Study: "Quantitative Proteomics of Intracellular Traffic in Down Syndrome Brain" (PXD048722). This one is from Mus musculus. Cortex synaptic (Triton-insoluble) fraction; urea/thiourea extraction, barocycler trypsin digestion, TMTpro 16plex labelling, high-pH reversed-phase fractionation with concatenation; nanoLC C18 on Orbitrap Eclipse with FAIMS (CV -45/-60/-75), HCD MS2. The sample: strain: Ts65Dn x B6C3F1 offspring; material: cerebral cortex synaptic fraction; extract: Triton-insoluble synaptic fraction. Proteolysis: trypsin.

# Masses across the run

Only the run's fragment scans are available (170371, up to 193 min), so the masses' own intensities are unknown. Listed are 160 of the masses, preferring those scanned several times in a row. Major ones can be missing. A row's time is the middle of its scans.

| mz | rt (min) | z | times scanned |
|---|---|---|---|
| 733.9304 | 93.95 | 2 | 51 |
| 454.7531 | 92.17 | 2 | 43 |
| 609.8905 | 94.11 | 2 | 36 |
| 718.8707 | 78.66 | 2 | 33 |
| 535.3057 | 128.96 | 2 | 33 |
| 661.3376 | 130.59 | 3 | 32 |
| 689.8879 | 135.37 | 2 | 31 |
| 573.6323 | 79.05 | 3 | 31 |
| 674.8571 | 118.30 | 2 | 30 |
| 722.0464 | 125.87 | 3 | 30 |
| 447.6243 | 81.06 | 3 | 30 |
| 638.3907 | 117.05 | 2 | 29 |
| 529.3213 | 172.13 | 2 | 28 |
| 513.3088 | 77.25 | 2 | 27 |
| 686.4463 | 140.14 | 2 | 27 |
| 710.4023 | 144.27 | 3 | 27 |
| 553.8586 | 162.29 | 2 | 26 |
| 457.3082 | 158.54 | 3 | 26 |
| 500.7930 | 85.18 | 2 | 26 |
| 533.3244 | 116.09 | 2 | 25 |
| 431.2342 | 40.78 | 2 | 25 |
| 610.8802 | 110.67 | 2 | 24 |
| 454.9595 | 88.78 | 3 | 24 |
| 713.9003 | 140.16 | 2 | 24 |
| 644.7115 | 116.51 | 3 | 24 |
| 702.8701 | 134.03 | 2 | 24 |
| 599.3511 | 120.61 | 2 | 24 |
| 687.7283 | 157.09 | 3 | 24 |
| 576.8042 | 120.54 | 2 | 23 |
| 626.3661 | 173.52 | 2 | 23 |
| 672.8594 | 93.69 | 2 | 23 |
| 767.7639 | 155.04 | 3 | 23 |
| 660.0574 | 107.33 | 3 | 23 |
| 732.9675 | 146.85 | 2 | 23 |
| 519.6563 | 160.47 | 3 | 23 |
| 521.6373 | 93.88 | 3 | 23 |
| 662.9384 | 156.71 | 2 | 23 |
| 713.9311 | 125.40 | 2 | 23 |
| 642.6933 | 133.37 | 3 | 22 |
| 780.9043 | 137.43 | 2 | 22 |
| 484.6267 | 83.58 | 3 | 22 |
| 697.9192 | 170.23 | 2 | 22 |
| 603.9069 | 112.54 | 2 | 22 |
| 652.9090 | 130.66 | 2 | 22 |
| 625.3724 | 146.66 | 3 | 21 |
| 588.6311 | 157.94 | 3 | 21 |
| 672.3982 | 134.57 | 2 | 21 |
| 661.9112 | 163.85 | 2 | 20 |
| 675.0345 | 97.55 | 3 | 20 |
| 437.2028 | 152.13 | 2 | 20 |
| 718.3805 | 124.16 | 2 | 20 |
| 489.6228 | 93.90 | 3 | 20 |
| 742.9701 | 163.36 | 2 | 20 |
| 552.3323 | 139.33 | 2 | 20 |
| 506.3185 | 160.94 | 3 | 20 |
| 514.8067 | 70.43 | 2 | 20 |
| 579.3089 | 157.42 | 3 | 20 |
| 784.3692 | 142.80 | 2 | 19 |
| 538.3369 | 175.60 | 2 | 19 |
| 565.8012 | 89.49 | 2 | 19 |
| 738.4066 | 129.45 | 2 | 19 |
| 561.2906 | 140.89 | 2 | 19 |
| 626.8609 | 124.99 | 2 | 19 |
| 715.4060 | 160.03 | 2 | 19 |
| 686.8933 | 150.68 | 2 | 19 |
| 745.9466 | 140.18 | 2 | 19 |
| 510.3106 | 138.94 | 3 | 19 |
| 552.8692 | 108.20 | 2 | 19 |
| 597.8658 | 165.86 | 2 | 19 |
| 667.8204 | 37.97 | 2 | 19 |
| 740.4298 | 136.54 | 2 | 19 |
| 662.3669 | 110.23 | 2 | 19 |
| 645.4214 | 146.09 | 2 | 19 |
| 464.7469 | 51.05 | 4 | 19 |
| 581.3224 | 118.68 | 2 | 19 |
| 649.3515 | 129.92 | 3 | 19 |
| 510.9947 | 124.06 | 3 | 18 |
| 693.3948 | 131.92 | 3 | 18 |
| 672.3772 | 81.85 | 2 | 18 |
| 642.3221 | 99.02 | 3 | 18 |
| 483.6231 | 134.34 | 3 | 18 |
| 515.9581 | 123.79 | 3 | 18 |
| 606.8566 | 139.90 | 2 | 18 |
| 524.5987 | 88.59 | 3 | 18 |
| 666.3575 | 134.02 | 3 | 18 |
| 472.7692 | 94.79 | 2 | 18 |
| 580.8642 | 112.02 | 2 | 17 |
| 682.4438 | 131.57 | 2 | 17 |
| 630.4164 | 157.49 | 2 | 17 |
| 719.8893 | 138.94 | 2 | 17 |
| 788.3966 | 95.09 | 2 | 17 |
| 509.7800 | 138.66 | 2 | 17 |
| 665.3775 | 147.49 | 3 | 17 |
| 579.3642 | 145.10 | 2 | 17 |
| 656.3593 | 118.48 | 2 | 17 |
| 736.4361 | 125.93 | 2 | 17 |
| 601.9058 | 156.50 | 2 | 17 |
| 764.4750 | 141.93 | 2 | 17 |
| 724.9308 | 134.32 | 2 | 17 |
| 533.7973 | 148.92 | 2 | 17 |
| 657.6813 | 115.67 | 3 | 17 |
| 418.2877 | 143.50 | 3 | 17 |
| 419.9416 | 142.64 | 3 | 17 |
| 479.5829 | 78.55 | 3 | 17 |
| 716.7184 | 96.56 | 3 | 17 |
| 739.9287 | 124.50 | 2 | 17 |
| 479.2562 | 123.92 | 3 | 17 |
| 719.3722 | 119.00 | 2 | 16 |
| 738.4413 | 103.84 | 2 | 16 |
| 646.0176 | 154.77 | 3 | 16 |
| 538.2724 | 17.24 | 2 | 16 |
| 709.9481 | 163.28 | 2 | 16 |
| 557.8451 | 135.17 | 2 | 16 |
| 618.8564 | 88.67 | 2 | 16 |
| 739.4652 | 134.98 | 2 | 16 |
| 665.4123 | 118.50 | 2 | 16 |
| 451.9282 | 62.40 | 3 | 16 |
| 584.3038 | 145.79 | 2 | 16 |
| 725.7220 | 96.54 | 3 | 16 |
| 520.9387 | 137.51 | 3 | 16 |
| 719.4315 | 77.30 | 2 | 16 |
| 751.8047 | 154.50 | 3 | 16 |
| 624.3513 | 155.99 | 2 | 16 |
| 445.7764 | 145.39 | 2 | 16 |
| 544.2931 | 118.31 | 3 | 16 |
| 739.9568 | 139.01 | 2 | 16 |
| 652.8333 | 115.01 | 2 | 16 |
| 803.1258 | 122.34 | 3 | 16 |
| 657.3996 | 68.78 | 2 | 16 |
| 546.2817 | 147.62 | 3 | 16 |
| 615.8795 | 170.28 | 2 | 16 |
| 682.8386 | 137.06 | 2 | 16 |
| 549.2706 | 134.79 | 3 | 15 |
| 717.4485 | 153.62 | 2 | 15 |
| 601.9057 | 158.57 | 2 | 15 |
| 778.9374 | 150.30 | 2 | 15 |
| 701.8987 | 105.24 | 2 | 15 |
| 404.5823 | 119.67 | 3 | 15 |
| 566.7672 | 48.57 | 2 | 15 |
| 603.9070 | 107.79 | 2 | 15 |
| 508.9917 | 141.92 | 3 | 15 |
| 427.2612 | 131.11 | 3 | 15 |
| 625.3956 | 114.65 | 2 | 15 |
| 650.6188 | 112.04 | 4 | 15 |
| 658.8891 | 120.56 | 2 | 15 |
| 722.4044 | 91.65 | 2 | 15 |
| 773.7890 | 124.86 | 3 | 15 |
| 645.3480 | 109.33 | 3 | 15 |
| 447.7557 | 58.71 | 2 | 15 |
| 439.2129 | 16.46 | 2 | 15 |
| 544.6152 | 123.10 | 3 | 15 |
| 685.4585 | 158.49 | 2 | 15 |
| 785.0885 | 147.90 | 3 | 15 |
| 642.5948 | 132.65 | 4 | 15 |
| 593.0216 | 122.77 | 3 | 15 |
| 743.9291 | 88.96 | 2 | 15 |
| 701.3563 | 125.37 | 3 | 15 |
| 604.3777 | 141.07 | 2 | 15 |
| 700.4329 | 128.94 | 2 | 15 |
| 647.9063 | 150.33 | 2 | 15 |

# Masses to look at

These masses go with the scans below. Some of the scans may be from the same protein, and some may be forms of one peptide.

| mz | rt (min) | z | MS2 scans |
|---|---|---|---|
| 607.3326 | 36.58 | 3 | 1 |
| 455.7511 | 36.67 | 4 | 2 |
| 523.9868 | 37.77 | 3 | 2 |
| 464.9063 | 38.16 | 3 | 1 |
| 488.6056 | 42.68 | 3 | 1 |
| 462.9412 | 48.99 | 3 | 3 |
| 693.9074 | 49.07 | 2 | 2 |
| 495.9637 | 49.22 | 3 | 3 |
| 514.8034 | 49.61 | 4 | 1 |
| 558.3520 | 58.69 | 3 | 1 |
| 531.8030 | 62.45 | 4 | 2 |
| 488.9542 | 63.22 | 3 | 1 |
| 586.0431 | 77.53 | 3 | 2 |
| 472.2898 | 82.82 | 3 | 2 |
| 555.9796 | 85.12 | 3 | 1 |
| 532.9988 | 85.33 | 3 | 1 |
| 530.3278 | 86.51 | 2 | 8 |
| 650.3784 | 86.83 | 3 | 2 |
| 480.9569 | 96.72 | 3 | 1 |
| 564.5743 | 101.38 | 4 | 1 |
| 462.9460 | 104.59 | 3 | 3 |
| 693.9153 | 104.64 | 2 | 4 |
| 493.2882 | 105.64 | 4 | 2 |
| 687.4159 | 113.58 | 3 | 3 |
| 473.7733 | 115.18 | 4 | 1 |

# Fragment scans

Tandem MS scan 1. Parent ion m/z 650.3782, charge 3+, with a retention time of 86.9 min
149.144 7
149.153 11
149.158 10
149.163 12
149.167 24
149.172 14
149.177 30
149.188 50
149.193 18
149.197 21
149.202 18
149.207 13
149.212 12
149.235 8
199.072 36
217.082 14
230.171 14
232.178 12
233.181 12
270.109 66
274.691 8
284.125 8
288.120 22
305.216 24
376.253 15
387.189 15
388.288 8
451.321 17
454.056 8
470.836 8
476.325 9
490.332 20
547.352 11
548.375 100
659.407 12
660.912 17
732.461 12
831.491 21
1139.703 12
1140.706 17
Peak identities:
* 199.072 = b2-H2O
* 217.082 = b2
* 270.109 = b3-H2O
* 274.691 = y2 2+
* 284.125 = int GPE
* 288.120 = b3
* 305.216 = intact tag
* 387.189 = b4
* 451.321 = y1
* 490.332 = int GK[TMTpro]
* 547.352 = int GK[TMTpro]G
* 548.375 = y2
* 659.407 = y3-H2O
* 660.912 = y7 2+
* 732.461 = int ELGK[TMTpro]
* 831.491 = y5
Candidates:
* DTAVELGK[TMTpro]GPEPK[TMTpro] (99%)
Protein: Microtubule-associated protein 1A (Map1a, Q9QYR6)

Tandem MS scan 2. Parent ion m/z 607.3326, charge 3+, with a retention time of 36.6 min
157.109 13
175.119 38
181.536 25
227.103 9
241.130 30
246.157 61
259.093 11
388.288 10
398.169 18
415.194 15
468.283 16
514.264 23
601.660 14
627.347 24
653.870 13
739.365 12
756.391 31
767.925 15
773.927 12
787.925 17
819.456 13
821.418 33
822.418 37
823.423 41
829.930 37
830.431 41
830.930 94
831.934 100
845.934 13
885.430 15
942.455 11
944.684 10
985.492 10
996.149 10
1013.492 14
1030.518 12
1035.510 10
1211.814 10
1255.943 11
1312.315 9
Peak identities:
* 157.109 = y1-H2O
* 175.119 = y1
* 246.157 = y2
* 398.169 = b3-NH3
* 415.194 = b3
* 468.283 = y6 2+
* 514.264 = b4
* 601.660 = prec-NH3 3+
* 627.347 = b5
* 653.870 = y9 2+
* 739.365 = b6-NH3
* 756.391 = b6
* 767.925 = y11 2+
* 787.925 = b11 2+
* 885.430 = b7
* 942.455 = b8
* 985.492 = a9
* 1013.492 = b9
Candidates:
* REEVLEEGAK[TMTpro]EAR (99%)
Protein: Microtubule-associated protein 1A (Map1a, Q9QYR6)

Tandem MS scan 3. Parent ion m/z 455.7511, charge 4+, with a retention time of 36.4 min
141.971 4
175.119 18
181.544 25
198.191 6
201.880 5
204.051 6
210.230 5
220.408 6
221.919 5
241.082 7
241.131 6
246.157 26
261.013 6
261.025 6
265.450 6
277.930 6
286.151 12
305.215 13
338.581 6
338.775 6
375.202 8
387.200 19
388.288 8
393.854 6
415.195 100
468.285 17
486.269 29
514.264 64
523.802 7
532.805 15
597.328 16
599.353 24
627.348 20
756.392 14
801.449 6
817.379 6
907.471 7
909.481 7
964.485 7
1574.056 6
The same neutral mass as scan 2, in a different charge state and at about the same time. The peaks in common include that scan's b3, b4, b5, b6, y1, y2 and y6 2+.
Peak identities:
* 175.119 = y1
* 246.157 = y2
* 286.151 = b2
* 305.215 = intact tag
* 375.202 = y3
* 387.200 = a3
* 415.195 = b3
* 468.285 = y6 2+
* 486.269 = a4
* 514.264 = b4
* 523.802 = y7-H2O 2+
* 532.805 = y7 2+
* 597.328 = y8 2+
* 599.353 = a5
* 627.348 = b5
* 756.392 = b6
Candidates:
* REEVLEEGAK[TMTpro]EAR (99%)
Protein: Microtubule-associated protein 1A (Map1a, Q9QYR6)

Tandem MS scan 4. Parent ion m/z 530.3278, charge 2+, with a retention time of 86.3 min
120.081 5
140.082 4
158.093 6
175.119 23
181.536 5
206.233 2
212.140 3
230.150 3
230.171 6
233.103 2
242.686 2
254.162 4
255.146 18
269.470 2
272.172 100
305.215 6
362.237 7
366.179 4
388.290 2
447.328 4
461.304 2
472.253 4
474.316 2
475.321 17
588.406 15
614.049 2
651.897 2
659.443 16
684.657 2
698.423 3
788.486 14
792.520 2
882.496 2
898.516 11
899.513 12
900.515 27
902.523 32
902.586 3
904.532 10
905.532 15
Peak identities:
* 158.093 = y1-NH3
* 175.119 = y1
* 254.162 = y2-H2O
* 255.146 = y2-NH3
* 272.172 = y2
* 305.215 = intact tag
* 362.237 = b1
* 447.328 = a2
* 472.253 = y4
* 475.321 = b2
* 588.406 = b3
* 659.443 = b4
* 698.423 = y6
* 788.486 = b5
Candidates:
* [TMTpro]-GLLAEPR (98%)
Protein: Microtubule-associated protein 1A (Map1a, Q9QYR6)

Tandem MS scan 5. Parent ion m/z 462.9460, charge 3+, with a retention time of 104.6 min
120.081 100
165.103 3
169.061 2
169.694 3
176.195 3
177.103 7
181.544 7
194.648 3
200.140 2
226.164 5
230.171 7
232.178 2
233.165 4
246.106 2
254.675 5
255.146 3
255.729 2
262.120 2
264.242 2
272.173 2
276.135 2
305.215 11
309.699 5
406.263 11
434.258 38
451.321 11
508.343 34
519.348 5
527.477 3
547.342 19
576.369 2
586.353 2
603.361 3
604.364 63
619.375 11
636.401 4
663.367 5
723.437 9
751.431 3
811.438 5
Peak identities:
* 120.081 = immonium F
* 226.164 = y1 2+
* 254.675 = y2 2+
* 276.135 = int FQ
* 305.215 = intact tag
* 406.263 = a1
* 434.258 = b1
* 451.321 = y1
* 508.343 = y2
* 519.348 = a2
* 547.342 = b2
* 576.369 = a3
* 586.353 = b3-H2O
* 604.364 = b3
* 619.375 = y3-NH3
* 636.401 = y3
* 723.437 = a4
* 751.431 = b4
Candidates:
* [TMTpro]-ELGFQGK[TMTpro] (99%)
Protein: Microtubule-associated protein 1A (Map1a, Q9QYR6)

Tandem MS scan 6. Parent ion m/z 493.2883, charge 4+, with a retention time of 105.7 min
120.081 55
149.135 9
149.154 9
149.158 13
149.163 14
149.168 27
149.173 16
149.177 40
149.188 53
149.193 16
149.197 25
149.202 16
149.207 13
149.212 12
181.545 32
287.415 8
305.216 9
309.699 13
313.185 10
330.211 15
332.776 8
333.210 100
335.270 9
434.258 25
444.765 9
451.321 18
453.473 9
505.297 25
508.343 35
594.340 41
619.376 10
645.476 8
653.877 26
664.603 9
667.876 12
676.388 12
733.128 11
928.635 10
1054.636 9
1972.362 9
Relative to scan 5, the neutral mass is about 583.31 Da heavier. Shared peaks include scan 5's b1, y1 and y2.
Peak identities:
* 120.081 = immonium F
* 305.216 = intact tag
* 434.258 = b1
* 444.765 = b6 2+
* 451.321 = y1
* 505.297 = b2
* 508.343 = y2
* 594.340 = b9 2+
* 619.376 = y3-NH3
* 667.876 = b10 2+
Candidates:
* [TMTpro]-EALGGRELGFQGK[TMTpro] (99%)
Protein: Microtubule-associated protein 1A (Map1a, Q9QYR6)

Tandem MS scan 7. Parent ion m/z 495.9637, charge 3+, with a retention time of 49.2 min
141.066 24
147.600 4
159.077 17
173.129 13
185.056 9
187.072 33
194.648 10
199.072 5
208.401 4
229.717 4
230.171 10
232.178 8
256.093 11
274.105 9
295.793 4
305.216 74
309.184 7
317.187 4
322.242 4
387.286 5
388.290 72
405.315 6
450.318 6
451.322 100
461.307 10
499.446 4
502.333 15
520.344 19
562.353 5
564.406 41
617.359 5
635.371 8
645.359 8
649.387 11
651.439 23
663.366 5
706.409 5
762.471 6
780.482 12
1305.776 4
Peak identities:
* 159.077 = a2
* 187.072 = b2
* 256.093 = b3-H2O
* 274.105 = b3
* 305.216 = intact tag
* 451.322 = y1
* 502.333 = int SK[TMTpro]-H2O
* 520.344 = int SK[TMTpro]
* 562.353 = int K[TMTpro]E
* 564.406 = y2
* 617.359 = int DSK[TMTpro]-H2O
* 635.371 = int DSK[TMTpro]
* 649.387 = int SK[TMTpro]E
* 651.439 = y3
* 706.409 = b4
* 762.471 = y4-H2O
* 780.482 = y4
Candidates:
* ADSK[TMTpro]ESLK[TMTpro] (99%)
Protein: Microtubule-associated protein 1A (Map1a, Q9QYR6)

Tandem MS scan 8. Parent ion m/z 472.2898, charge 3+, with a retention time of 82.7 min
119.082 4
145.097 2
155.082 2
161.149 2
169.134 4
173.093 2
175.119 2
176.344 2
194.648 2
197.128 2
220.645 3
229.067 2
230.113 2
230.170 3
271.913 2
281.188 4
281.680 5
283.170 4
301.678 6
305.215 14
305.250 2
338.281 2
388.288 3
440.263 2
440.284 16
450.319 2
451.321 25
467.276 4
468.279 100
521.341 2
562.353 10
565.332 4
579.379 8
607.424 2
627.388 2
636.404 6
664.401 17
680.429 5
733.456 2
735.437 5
Peak identities:
* 145.097 = int AT-CO
* 155.082 = int AT-H2O
* 169.134 = int PV-CO
* 173.093 = int AT
* 197.128 = int PV
* 230.113 = int TQ
* 281.680 = y2-NH3 2+
* 305.215 = intact tag
* 440.284 = a1
* 451.321 = y1
* 468.279 = b1
* 562.353 = y2-NH3
* 565.332 = b2
* 579.379 = y2
* 636.404 = a3
* 664.401 = b3
* 680.429 = y3
* 733.456 = y4-H2O
* 735.437 = b4
Candidates:
* [TMTpro]-YPVATQK[TMTpro] (99%)
Protein: Microtubule-associated protein 1A (Map1a, Q9QYR6)

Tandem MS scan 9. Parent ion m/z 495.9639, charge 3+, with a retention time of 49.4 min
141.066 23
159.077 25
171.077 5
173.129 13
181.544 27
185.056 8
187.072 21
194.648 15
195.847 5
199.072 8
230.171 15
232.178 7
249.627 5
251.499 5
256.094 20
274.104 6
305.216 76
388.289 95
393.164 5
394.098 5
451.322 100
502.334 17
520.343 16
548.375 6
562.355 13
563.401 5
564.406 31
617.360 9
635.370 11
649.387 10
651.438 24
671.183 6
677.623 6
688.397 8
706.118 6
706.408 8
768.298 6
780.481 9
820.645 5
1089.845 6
Same precursor as scan 7 and at about the same time. Recurring here: scan 7's b2, b3, b4, y1, y2, y3 and y4.
Peak identities:
* 159.077 = a2
* 187.072 = b2
* 256.094 = b3-H2O
* 274.104 = b3
* 305.216 = intact tag
* 451.322 = y1
* 564.406 = y2
* 617.360 = int DSK[TMTpro]-H2O
* 635.370 = int DSK[TMTpro]
* 649.387 = int SK[TMTpro]E
* 651.438 = y3
* 688.397 = b4-H2O
* 706.408 = b4
* 780.481 = y4
Candidates:
* ADSK[TMTpro]ESLK[TMTpro] (99%)
Protein: Microtubule-associated protein 1A (Map1a, Q9QYR6)

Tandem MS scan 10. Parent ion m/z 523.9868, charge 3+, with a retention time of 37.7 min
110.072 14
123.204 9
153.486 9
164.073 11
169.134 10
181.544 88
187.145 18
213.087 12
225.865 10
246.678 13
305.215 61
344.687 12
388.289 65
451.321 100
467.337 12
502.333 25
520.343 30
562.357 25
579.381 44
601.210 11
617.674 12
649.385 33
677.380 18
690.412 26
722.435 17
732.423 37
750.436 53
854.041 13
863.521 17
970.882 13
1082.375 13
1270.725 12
Peak identities:
* 305.215 = intact tag
* 451.321 = y1
* 502.333 = b2-H2O
* 520.343 = b2
* 562.357 = y2-NH3
* 579.381 = y2
* 649.385 = b3
* 690.412 = y3-NH3
* 722.435 = a4
* 732.423 = b4-H2O
* 750.436 = b4
* 863.521 = b5
Candidates:
* K[TMTpro]SETLQQK[TMTpro] (90%)
Protein: Microtubule-associated protein 1A (Map1a, Q9QYR6)

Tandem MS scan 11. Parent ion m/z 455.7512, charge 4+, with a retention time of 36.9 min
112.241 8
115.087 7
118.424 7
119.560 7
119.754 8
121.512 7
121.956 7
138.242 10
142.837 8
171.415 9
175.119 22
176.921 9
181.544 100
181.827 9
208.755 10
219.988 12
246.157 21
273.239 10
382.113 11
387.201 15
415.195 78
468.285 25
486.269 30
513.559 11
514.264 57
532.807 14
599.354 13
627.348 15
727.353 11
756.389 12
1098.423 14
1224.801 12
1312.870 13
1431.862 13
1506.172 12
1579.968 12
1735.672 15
The same neutral mass as scan 2, in a different charge state and at about the same time. The peaks in common include scan 2's b3, b4, b5, b6, y1, y2 and y6 2+.
Peak identities:
* 175.119 = y1
* 246.157 = y2
* 387.201 = a3
* 415.195 = b3
* 468.285 = y6 2+
* 486.269 = a4
* 514.264 = b4
* 532.807 = y7 2+
* 599.354 = a5
* 627.348 = b5
* 756.389 = b6
Candidates:
* REEVLEEGAK[TMTpro]EAR (99%)
Protein: Microtubule-associated protein 1A (Map1a, Q9QYR6)

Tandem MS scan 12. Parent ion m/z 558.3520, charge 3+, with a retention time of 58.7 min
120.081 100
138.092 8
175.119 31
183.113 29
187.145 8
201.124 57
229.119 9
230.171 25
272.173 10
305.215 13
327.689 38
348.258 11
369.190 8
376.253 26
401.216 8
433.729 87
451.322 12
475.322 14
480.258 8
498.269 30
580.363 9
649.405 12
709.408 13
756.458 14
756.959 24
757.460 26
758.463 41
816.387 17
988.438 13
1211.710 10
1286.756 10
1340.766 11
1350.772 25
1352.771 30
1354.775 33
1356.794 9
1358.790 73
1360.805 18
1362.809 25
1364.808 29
Peak identities:
* 305.215 = intact tag
* 348.258 = a1
* 376.253 = b1
* 451.322 = y1
* 475.322 = b2
* 580.363 = y2
* 649.405 = y6 2+
* 709.408 = y3
Candidates:
* [TMTpro]-AVGK[TMTpro]EEK[TMTpro] (90%)
Protein: Microtubule-associated protein 1A (Map1a, Q9QYR6)

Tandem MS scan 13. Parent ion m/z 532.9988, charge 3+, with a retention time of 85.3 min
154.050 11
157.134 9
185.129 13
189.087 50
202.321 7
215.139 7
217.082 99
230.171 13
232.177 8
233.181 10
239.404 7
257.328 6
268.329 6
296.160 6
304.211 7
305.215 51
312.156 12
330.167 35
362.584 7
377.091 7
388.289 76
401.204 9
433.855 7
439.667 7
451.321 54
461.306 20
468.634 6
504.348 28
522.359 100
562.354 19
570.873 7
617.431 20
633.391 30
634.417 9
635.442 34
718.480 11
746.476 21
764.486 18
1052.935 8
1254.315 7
Peak identities:
* 157.134 = int LA-CO
* 185.129 = int LA
* 189.087 = a2
* 217.082 = b2
* 305.215 = intact tag
* 312.156 = b3-H2O
* 330.167 = b3
* 401.204 = b4
* 451.321 = y1
* 504.348 = y2-H2O
* 522.359 = y2
* 562.354 = int K[TMTpro]E
* 617.431 = y3-H2O
* 633.391 = int AK[TMTpro]E
* 634.417 = y6 2+
* 635.442 = y3
* 746.476 = y4-H2O
* 764.486 = y4
Candidates:
* SELAK[TMTpro]ELAK[TMTpro] (99%)
Protein: Microtubule-associated protein 1A (Map1a, Q9QYR6)

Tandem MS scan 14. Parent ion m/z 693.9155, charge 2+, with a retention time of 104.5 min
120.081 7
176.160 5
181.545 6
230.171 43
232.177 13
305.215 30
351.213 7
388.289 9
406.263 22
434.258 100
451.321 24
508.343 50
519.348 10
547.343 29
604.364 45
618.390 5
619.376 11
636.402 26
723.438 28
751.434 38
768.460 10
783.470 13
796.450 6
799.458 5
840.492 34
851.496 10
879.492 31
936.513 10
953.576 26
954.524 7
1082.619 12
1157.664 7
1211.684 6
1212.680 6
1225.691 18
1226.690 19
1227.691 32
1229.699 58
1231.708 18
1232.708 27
The same neutral mass as scan 5, at another charge and at about the same time. Shared peaks include that scan's b1, b2, b3, b4, y1, y2 and y3.
Peak identities:
* 120.081 = immonium F
* 305.215 = intact tag
* 406.263 = a1
* 434.258 = b1
* 451.321 = y1
* 508.343 = y2
* 519.348 = a2
* 547.343 = b2
* 604.364 = b3
* 618.390 = y3-H2O
* 619.376 = y3-NH3
* 636.402 = y3
* 723.438 = a4
* 751.434 = b4
* 783.470 = y4
* 840.492 = y5
* 851.496 = a5
* 879.492 = b5
* 936.513 = b6
* 953.576 = y6
Candidates:
* [TMTpro]-ELGFQGK[TMTpro] (99%)
Protein: Microtubule-associated protein 1A (Map1a, Q9QYR6)

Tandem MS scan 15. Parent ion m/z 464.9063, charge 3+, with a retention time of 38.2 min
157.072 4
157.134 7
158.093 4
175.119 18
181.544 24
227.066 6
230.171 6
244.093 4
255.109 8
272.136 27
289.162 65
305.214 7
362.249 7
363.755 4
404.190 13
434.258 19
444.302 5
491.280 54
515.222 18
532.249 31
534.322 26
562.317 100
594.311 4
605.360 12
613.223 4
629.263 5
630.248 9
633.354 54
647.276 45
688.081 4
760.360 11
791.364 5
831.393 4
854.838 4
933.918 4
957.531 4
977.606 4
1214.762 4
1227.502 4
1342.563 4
Peak identities:
* 158.093 = y1-NH3
* 175.119 = y1
* 244.093 = int DQ
* 272.136 = y2-NH3
* 289.162 = y2
* 305.214 = intact tag
* 404.190 = y3
* 434.258 = b1
* 491.280 = b2
* 515.222 = y4-NH3
* 532.249 = y4
* 534.322 = a3
* 562.317 = b3
* 605.360 = a4
* 629.263 = y5-H2O
* 630.248 = y5-NH3
* 633.354 = b4
* 647.276 = y5
* 760.360 = y6
* 831.393 = y7
Candidates:
* [TMTpro]-EGAALDQDNR (99%)
Protein: Microtubule-associated protein 1A (Map1a, Q9QYR6)

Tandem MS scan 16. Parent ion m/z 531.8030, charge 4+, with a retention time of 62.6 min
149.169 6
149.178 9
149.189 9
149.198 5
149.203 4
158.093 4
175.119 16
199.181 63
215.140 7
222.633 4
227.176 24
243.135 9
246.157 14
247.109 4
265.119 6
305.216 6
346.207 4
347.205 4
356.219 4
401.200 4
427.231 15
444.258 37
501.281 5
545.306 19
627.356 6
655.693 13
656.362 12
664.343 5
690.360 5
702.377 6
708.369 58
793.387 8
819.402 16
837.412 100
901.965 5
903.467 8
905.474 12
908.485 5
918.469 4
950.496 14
Peak identities:
* 158.093 = y1-NH3
* 175.119 = y1
* 246.157 = y2
* 305.216 = intact tag
* 702.377 = b3-NH3
Candidates:
* [TMTpro]-REEVLEEGAK[TMTpro]EAR (60%)
Protein: Microtubule-associated protein 1A (Map1a, Q9QYR6), if the peptide is right

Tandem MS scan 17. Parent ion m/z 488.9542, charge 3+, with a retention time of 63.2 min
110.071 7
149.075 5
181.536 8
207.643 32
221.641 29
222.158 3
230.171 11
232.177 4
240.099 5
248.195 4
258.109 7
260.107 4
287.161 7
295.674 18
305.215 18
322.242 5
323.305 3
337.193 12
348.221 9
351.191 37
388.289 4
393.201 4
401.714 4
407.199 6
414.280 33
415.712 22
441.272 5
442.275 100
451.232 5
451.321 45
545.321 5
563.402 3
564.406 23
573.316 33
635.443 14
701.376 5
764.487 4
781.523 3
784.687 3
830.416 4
Peak identities:
* 110.071 = immonium H
* 221.641 = b1 2+
* 240.099 = int QE-H2O
* 258.109 = int QE
* 260.107 = int MQ
* 287.161 = b2 2+
* 305.215 = intact tag
* 351.191 = b3 2+
* 407.199 = b4-NH3 2+
* 414.280 = a1
* 415.712 = b4 2+
* 442.275 = b1
* 451.232 = b5 2+
* 451.321 = y1
* 545.321 = a2
* 564.406 = y2
* 573.316 = b2
* 635.443 = y3
* 701.376 = b3
* 764.487 = y4
* 830.416 = b4
Candidates:
* [TMTpro]-HMQEALK[TMTpro] (99%)
Protein: Microtubule-associated protein 1A (Map1a, Q9QYR6)

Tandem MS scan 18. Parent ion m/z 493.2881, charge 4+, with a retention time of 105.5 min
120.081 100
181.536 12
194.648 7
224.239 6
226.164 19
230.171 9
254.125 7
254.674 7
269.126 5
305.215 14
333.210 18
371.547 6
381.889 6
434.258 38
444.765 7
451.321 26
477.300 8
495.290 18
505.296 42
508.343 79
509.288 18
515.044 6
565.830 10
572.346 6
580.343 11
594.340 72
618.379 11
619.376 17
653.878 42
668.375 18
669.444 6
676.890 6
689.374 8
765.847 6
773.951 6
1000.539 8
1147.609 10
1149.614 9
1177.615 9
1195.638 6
Same precursor as scan 6 and at about the same time. Shared peaks include scan 6's b1, b2, b6 2+, b9 2+, y1 and y2.
Peak identities:
* 120.081 = immonium F
* 226.164 = y1 2+
* 254.674 = y2 2+
* 305.215 = intact tag
* 434.258 = b1
* 444.765 = b6 2+
* 451.321 = y1
* 505.296 = b2
* 508.343 = y2
* 509.288 = b7 2+
* 565.830 = b8 2+
* 594.340 = b9 2+
* 618.379 = b3
* 619.376 = y3-NH3
* 668.375 = y10-NH3 2+
* 676.890 = y10 2+
* 1000.539 = b7-NH3
Candidates:
* [TMTpro]-EALGGRELGFQGK[TMTpro] (99%)
Protein: Microtubule-associated protein 1A (Map1a, Q9QYR6)

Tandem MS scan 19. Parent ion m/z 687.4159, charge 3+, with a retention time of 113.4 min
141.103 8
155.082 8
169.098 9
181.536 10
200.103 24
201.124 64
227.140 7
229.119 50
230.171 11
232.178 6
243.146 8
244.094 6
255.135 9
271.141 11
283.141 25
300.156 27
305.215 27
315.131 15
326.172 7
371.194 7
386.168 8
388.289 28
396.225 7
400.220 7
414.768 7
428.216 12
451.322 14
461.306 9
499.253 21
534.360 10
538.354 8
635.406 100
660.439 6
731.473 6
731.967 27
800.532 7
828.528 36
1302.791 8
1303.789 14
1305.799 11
Peak identities:
* 141.103 = int PA-CO
* 169.098 = int PA
* 200.103 = int AAG
* 201.124 = a2
* 229.119 = b2
* 271.141 = int AAGA
* 283.141 = int PAN
* 300.156 = b3
* 305.215 = intact tag
* 371.194 = b4
* 396.225 = int PANL
* 400.220 = a5
* 428.216 = b5
* 451.322 = y1
* 499.253 = b6
* 534.360 = y4 2+
* 538.354 = y2
* 635.406 = y3
* 660.439 = int NLK[TMTpro]
* 731.473 = int ANLK[TMTpro]
* 731.967 = y8 2+
* 828.528 = int PANLK[TMTpro]
Candidates:
* DLAAGAVPANLK[TMTpro]PSK[TMTpro] (99%)
Protein: Microtubule-associated protein 1A (Map1a, Q9QYR6)

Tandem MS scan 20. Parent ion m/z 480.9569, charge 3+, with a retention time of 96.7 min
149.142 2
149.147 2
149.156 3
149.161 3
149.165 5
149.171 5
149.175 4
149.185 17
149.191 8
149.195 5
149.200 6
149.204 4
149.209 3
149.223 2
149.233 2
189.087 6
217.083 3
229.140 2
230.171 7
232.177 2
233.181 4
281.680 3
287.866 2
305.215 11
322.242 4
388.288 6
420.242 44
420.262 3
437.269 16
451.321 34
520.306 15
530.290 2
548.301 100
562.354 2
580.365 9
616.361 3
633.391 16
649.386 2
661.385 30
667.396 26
Peak identities:
* 189.087 = int SE-CO
* 217.083 = int SE
* 281.680 = y2-H2O 2+
* 305.215 = intact tag
* 420.242 = b1
* 451.321 = y1
* 520.306 = a2
* 530.290 = b2-H2O
* 548.301 = b2
* 562.354 = y2-H2O
* 580.365 = y2
* 633.391 = a3
* 649.386 = y3-H2O
* 661.385 = b3
* 667.396 = y3
Candidates:
* [TMTpro]-DQILSEK[TMTpro] (98%)
Protein: Microtubule-associated protein 1A (Map1a, Q9QYR6)

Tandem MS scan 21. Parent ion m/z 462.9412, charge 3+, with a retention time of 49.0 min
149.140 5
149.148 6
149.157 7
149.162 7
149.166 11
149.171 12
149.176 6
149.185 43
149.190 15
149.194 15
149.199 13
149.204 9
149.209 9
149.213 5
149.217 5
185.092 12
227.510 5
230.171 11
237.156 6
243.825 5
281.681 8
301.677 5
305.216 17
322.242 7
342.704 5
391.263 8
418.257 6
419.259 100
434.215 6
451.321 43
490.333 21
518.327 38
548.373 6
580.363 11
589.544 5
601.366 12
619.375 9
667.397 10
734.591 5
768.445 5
Peak identities:
* 281.681 = y2-H2O 2+
* 305.216 = intact tag
* 391.263 = a1
* 419.259 = b1
* 451.321 = y1
* 490.333 = a2
* 518.327 = b2
* 580.363 = y2
* 601.366 = b3-H2O
* 619.375 = b3
* 667.397 = y3
* 768.445 = y4
Candidates:
* [TMTpro]-NVTTSEK[TMTpro] (99%)
Protein: Microtubule-associated protein 1A (Map1a, Q9QYR6)

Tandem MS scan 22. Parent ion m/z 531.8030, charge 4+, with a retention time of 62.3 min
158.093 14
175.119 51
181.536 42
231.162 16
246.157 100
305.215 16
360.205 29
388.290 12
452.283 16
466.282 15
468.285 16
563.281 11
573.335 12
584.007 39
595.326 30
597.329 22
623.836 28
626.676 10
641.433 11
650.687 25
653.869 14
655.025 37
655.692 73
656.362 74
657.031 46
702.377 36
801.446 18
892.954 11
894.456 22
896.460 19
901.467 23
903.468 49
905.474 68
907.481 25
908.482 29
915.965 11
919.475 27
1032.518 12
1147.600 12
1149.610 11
Against scan 2, the neutral mass is about 304.21 Da heavier. The peaks in common include that scan's y1, y2, y6 2+ and y9 2+.
Peak identities:
* 158.093 = y1-NH3
* 175.119 = y1
* 231.162 = b1 2+
* 246.157 = y2
* 305.215 = intact tag
* 360.205 = b3 2+
* 466.282 = b5 2+
* 468.285 = y6 2+
* 573.335 = b2-NH3
* 584.007 = b10 3+
* 595.326 = b7 2+
* 597.329 = y8 2+
* 623.836 = b8 2+
* 653.869 = y9 2+
* 702.377 = b3-NH3
* 801.446 = b4-NH3
Candidates:
* [TMTpro]-REEVLEEGAK[TMTpro]EAR (99%)
Protein: Microtubule-associated protein 1A (Map1a, Q9QYR6)

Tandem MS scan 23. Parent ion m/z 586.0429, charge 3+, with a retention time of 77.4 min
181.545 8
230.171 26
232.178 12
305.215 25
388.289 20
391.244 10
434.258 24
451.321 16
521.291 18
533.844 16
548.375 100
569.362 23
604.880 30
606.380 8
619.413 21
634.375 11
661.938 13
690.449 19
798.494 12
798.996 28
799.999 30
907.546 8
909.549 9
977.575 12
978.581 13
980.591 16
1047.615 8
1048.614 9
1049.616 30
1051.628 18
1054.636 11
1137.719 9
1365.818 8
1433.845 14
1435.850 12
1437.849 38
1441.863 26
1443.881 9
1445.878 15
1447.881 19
Peak identities:
* 305.215 = intact tag
* 434.258 = b1
* 451.321 = y1
* 521.291 = b2
* 533.844 = b4 2+
* 548.375 = y2
* 569.362 = b5 2+
* 604.880 = b6 2+
* 606.380 = a3
* 619.413 = y3
* 634.375 = b3
* 661.938 = y7 2+
* 690.449 = y4
* 1137.719 = b5
Candidates:
* [TMTpro]-ESLK[TMTpro]AAPK[TMTpro] (99%)
Protein: Microtubule-associated protein 1A (Map1a, Q9QYR6)

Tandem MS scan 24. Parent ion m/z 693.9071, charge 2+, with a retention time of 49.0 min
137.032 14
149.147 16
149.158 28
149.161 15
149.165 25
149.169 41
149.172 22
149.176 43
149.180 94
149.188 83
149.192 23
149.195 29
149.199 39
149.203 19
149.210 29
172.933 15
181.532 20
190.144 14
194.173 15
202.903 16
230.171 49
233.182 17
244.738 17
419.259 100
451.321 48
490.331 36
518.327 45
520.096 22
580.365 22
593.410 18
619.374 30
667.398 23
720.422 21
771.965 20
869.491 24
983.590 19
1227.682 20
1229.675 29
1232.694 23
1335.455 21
The same neutral mass as scan 21, in a different charge state and at about the same time. Shared peaks include scan 21's b1, b2, b3, y1, y2 and y3.
Peak identities:
* 419.259 = b1
* 451.321 = y1
* 490.331 = a2
* 518.327 = b2
* 580.365 = y2
* 619.374 = b3
* 667.398 = y3
* 720.422 = b4
* 869.491 = y5
Candidates:
* [TMTpro]-NVTTSEK[TMTpro] (99%)
Protein: Microtubule-associated protein 1A (Map1a, Q9QYR6)

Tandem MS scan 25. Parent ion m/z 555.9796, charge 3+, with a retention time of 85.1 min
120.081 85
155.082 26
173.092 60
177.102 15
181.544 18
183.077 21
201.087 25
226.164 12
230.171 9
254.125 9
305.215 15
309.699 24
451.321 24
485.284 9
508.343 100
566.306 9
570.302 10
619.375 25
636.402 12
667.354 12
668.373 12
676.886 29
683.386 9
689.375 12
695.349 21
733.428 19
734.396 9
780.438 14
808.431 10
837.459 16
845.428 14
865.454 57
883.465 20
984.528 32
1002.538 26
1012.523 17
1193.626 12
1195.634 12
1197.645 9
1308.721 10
Against scan 18, this peptide measures about 304.21 Da lighter. The peaks in common include that scan's y1, y1 2+, y2 and y10 2+. Shifted by that mass: scan 18's b2 to 201.087.
Peak identities:
* 120.081 = immonium F
* 173.092 = a2
* 183.077 = b2-H2O
* 201.087 = b2
* 226.164 = y1 2+
* 305.215 = intact tag
* 451.321 = y1
* 508.343 = y2
* 566.306 = b6-H2O
* 619.375 = y3-NH3
* 636.402 = y3
* 668.373 = y10-NH3 2+
* 676.886 = y10 2+
* 695.349 = b7-H2O
* 733.428 = y11 2+
* 808.431 = b8-H2O
* 865.454 = b9-H2O
* 883.465 = b9
* 1012.523 = b10-H2O
Candidates:
* EALGGRELGFQGK[TMTpro] (99%)
Protein: Microtubule-associated protein 1A (Map1a, Q9QYR6)

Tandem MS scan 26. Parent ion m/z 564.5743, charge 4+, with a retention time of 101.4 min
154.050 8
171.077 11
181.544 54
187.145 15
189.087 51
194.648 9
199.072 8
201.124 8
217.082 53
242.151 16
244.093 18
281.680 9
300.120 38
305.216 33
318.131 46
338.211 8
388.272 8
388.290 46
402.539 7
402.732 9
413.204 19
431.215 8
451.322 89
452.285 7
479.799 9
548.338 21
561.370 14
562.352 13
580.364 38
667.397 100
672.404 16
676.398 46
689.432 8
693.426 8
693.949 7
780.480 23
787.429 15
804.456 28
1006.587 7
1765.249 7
Against scan 20, this peptide measures about 814.42 Da heavier. The peaks in common include scan 20's y1, y2 and y3.
Peak identities:
* 189.087 = a2
* 199.072 = b2-H2O
* 201.124 = int LS
* 217.082 = b2
* 242.151 = int LQ
* 244.093 = int DQ
* 281.680 = y2-H2O 2+
* 300.120 = b3-H2O
* 305.216 = intact tag
* 318.131 = b3
* 413.204 = b4-H2O
* 431.215 = b4
* 451.322 = y1
* 548.338 = int K[TMTpro]D
* 561.370 = int QK[TMTpro]
* 562.352 = y2-H2O
* 580.364 = y2
* 667.397 = y3
* 676.398 = int QK[TMTpro]D
* 689.432 = int QQK[TMTpro]
* 780.480 = y4
* 804.456 = int QQK[TMTpro]D
Candidates:
* SETLQQK[TMTpro]DQILSEK[TMTpro] (99%)
Protein: Microtubule-associated protein 1A (Map1a, Q9QYR6)

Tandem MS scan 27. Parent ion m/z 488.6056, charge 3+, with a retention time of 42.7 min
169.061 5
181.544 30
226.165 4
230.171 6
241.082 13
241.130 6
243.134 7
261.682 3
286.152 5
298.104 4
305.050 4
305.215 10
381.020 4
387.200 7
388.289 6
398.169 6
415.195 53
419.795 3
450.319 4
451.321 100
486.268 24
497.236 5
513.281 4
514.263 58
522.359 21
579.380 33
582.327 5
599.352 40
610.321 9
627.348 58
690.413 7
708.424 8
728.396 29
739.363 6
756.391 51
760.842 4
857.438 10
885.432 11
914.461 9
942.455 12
Compared with scan 3, the neutral mass is about 356.18 Da lighter. Shared peaks include that scan's b2, b3, b4, b5 and b6.
Peak identities:
* 226.165 = y1 2+
* 243.134 = int LE
* 261.682 = y2 2+
* 286.152 = b2
* 305.215 = intact tag
* 387.200 = a3
* 398.169 = b3-NH3
* 415.195 = b3
* 451.321 = y1
* 486.268 = a4
* 497.236 = b4-NH3
* 514.263 = b4
* 522.359 = y2
* 579.380 = y3
* 599.352 = a5
* 610.321 = b5-NH3
* 627.348 = b5
* 690.413 = y4-H2O
* 708.424 = y4
* 728.396 = a6
* 739.363 = b6-NH3
* 756.391 = b6
* 857.438 = a7
* 885.432 = b7
* 914.461 = a8
* 942.455 = b8
Candidates:
* REEVLEEGAK[TMTpro] (99%)
Protein: Microtubule-associated protein 1A (Map1a, Q9QYR6)

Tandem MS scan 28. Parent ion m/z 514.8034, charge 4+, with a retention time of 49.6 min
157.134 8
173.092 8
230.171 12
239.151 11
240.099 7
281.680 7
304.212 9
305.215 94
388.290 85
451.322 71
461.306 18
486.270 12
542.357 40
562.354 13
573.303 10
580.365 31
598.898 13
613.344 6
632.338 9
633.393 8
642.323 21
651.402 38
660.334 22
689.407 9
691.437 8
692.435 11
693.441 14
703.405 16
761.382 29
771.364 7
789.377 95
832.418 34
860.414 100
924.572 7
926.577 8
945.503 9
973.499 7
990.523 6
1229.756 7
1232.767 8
Peak identities:
* 239.151 = b2-NH3
* 281.680 = y2-H2O 2+
* 305.215 = intact tag
* 451.322 = y1
* 486.270 = b4
* 542.357 = y4 2+
* 562.354 = y2-H2O
* 573.303 = b5
* 580.365 = y2
* 598.898 = y5 2+
* 632.338 = a6
* 633.393 = y3-H2O
* 642.323 = b6-H2O
* 651.402 = y3
* 660.334 = b6
* 703.405 = b10 2+
* 761.382 = a7
* 771.364 = b7-H2O
* 789.377 = b7
* 832.418 = a8
* 860.414 = b8
* 945.503 = a9
* 973.499 = b9
Candidates:
* VRTESSEALK[TMTpro]AEK[TMTpro] (99%)
Protein: Microtubule-associated protein 1A (Map1a, Q9QYR6)

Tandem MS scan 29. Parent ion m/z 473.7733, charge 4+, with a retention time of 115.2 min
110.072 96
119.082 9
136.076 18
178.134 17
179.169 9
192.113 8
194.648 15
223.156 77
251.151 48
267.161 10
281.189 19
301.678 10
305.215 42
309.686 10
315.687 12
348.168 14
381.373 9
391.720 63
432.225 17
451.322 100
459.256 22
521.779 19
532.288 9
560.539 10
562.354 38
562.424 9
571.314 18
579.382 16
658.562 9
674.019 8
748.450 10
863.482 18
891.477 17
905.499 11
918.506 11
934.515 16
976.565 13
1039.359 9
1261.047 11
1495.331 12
Peak identities:
* 110.072 = immonium H
* 136.076 = immonium Y
* 223.156 = a2
* 251.151 = b2
* 305.215 = intact tag
* 348.168 = b3-H2O
* 391.720 = b6 2+
* 451.322 = y1
* 521.779 = b8 2+
* 532.288 = int DFLR
* 562.354 = y2-NH3
* 571.314 = b9 2+
* 579.382 = y2
Candidates:
* HLDFLRYPVATQK[TMTpro] (99%)
Protein: Microtubule-associated protein 1A (Map1a, Q9QYR6)

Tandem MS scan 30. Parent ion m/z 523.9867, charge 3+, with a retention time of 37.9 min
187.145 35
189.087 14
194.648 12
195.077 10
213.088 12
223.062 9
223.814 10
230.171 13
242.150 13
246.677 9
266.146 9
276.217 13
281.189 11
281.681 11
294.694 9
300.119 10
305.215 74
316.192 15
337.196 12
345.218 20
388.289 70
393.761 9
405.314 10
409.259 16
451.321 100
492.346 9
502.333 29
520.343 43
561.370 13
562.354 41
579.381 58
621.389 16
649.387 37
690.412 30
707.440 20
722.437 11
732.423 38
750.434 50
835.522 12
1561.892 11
Same precursor as scan 10 and at about the same time. The peaks in common include that scan's b2, b3, b4, y1 and y2.
Peak identities:
* 242.150 = int LQ
* 281.681 = y2-NH3 2+
* 305.215 = intact tag
* 316.192 = b3-H2O 2+
* 405.314 = a1
* 451.321 = y1
* 492.346 = a2
* 502.333 = b2-H2O
* 520.343 = b2
* 561.370 = y2-H2O
* 562.354 = y2-NH3
* 579.381 = y2
* 621.389 = a3
* 649.387 = b3
* 690.412 = y3-NH3
* 707.440 = y3
* 722.437 = a4
* 732.423 = b4-H2O
* 750.434 = b4
Candidates:
* K[TMTpro]SETLQQK[TMTpro] (95%)
Protein: Microtubule-associated protein 1A (Map1a, Q9QYR6)

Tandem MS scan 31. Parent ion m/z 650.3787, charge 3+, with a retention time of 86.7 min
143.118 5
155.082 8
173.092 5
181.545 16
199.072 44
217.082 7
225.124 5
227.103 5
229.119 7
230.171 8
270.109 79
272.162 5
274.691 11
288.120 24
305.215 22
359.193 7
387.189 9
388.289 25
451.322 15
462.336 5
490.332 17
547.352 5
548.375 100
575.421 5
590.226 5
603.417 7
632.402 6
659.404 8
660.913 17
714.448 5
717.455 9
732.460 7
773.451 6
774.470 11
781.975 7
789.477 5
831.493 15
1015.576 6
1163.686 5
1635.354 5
Same precursor as scan 1 and at about the same time. Shared peaks include that scan's b2, b3, b4, y1, y2, y2 2+, y5 and y7 2+.
Peak identities:
* 155.082 = int GP
* 173.092 = int TA
* 199.072 = b2-H2O
* 217.082 = b2
* 227.103 = int PE
* 229.119 = int VE
* 270.109 = b3-H2O
* 272.162 = int TAV
* 274.691 = y2 2+
* 288.120 = b3
* 305.215 = intact tag
* 359.193 = a4
* 387.189 = b4
* 451.322 = y1
* 462.336 = int GK[TMTpro]-CO
* 490.332 = int GK[TMTpro]
* 547.352 = int GK[TMTpro]G
* 548.375 = y2
* 603.417 = int LGK[TMTpro]
* 632.402 = y6 2+
* 659.404 = y3-H2O
* 660.913 = y7 2+
* 717.455 = y8 2+
* 732.460 = int ELGK[TMTpro]
* 774.470 = y4
* 781.975 = y9 2+
* 831.493 = y5
Candidates:
* DTAVELGK[TMTpro]GPEPK[TMTpro] (99%)
Protein: Microtubule-associated protein 1A (Map1a, Q9QYR6)

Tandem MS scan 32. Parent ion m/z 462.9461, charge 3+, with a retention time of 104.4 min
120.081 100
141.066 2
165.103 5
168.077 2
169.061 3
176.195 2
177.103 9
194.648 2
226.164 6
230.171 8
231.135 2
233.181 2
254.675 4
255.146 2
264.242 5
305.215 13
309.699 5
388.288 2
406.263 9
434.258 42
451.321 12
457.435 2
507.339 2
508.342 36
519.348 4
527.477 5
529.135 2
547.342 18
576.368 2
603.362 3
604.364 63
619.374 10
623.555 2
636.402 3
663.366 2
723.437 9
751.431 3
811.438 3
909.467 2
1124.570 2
The same neutral mass as scan 14, at another charge and at about the same time. Shared peaks include that scan's b1, b2, b3, b4, y1, y2 and y3.
Peak identities:
* 120.081 = immonium F
* 226.164 = y1 2+
* 254.675 = y2 2+
* 305.215 = intact tag
* 406.263 = a1
* 434.258 = b1
* 451.321 = y1
* 508.342 = y2
* 519.348 = a2
* 547.342 = b2
* 576.368 = a3
* 604.364 = b3
* 619.374 = y3-NH3
* 636.402 = y3
* 723.437 = a4
* 751.431 = b4
Candidates:
* [TMTpro]-ELGFQGK[TMTpro] (99%)
Protein: Microtubule-associated protein 1A (Map1a, Q9QYR6)

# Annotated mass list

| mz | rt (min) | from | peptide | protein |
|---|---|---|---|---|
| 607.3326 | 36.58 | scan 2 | REEVLEEGAK[TMTpro]EAR | Map1a |
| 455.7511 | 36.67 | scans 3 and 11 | REEVLEEGAK[TMTpro]EAR | Map1a |
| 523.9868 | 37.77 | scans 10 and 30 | K[TMTpro]SETLQQK[TMTpro] | Map1a |
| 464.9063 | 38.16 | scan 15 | [TMTpro]-EGAALDQDNR | Map1a |
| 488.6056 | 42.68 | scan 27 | REEVLEEGAK[TMTpro] | Map1a |
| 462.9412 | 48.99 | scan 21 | [TMTpro]-NVTTSEK[TMTpro] | Map1a |
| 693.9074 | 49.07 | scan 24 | [TMTpro]-NVTTSEK[TMTpro] | Map1a |
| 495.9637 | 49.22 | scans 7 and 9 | ADSK[TMTpro]ESLK[TMTpro] | Map1a |
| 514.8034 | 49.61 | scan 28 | VRTESSEALK[TMTpro]AEK[TMTpro] | Map1a |
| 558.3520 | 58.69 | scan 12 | [TMTpro]-AVGK[TMTpro]EEK[TMTpro] | Map1a |
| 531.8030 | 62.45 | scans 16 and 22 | [TMTpro]-REEVLEEGAK[TMTpro]EAR | Map1a |
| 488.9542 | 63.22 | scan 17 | [TMTpro]-HMQEALK[TMTpro] | Map1a |
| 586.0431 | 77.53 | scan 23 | [TMTpro]-ESLK[TMTpro]AAPK[TMTpro] | Map1a |
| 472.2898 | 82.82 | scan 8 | [TMTpro]-YPVATQK[TMTpro] | Map1a |
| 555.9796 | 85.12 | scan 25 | EALGGRELGFQGK[TMTpro] | Map1a |
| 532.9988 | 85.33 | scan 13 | SELAK[TMTpro]ELAK[TMTpro] | Map1a |
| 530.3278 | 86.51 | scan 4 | [TMTpro]-GLLAEPR | Map1a |
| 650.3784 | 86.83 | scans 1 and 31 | DTAVELGK[TMTpro]GPEPK[TMTpro] | Map1a |
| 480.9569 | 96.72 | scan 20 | [TMTpro]-DQILSEK[TMTpro] | Map1a |
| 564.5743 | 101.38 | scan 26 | SETLQQK[TMTpro]DQILSEK[TMTpro] | Map1a |
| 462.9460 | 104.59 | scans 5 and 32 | [TMTpro]-ELGFQGK[TMTpro] | Map1a |
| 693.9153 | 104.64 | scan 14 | [TMTpro]-ELGFQGK[TMTpro] | Map1a |
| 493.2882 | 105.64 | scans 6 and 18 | [TMTpro]-EALGGRELGFQGK[TMTpro] | Map1a |
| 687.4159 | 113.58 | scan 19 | DLAAGAVPANLK[TMTpro]PSK[TMTpro] | Map1a |
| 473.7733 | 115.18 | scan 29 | HLDFLRYPVATQK[TMTpro] | Map1a |

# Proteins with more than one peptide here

- Scans 1, 2, 3, 4, 5, 6, 7, 8, 9, 10, 11, 12, 13, 14, 15, 17, 18, 19, 20, 21, 22, 23, 24, 25, 26, 27, 28, 29, 30, 31 and 32: 20 peptides of Microtubule-associated protein 1A (Map1a, Q9QYR6). These scans cover residues 285-312, 317-328, 337-358, 380-392, 544-550, 683-689, 696-708, 936-949, 1348-1362, 1404-1416 and 1533-1542 of its 2776 residues. Scan 16 may belong here too.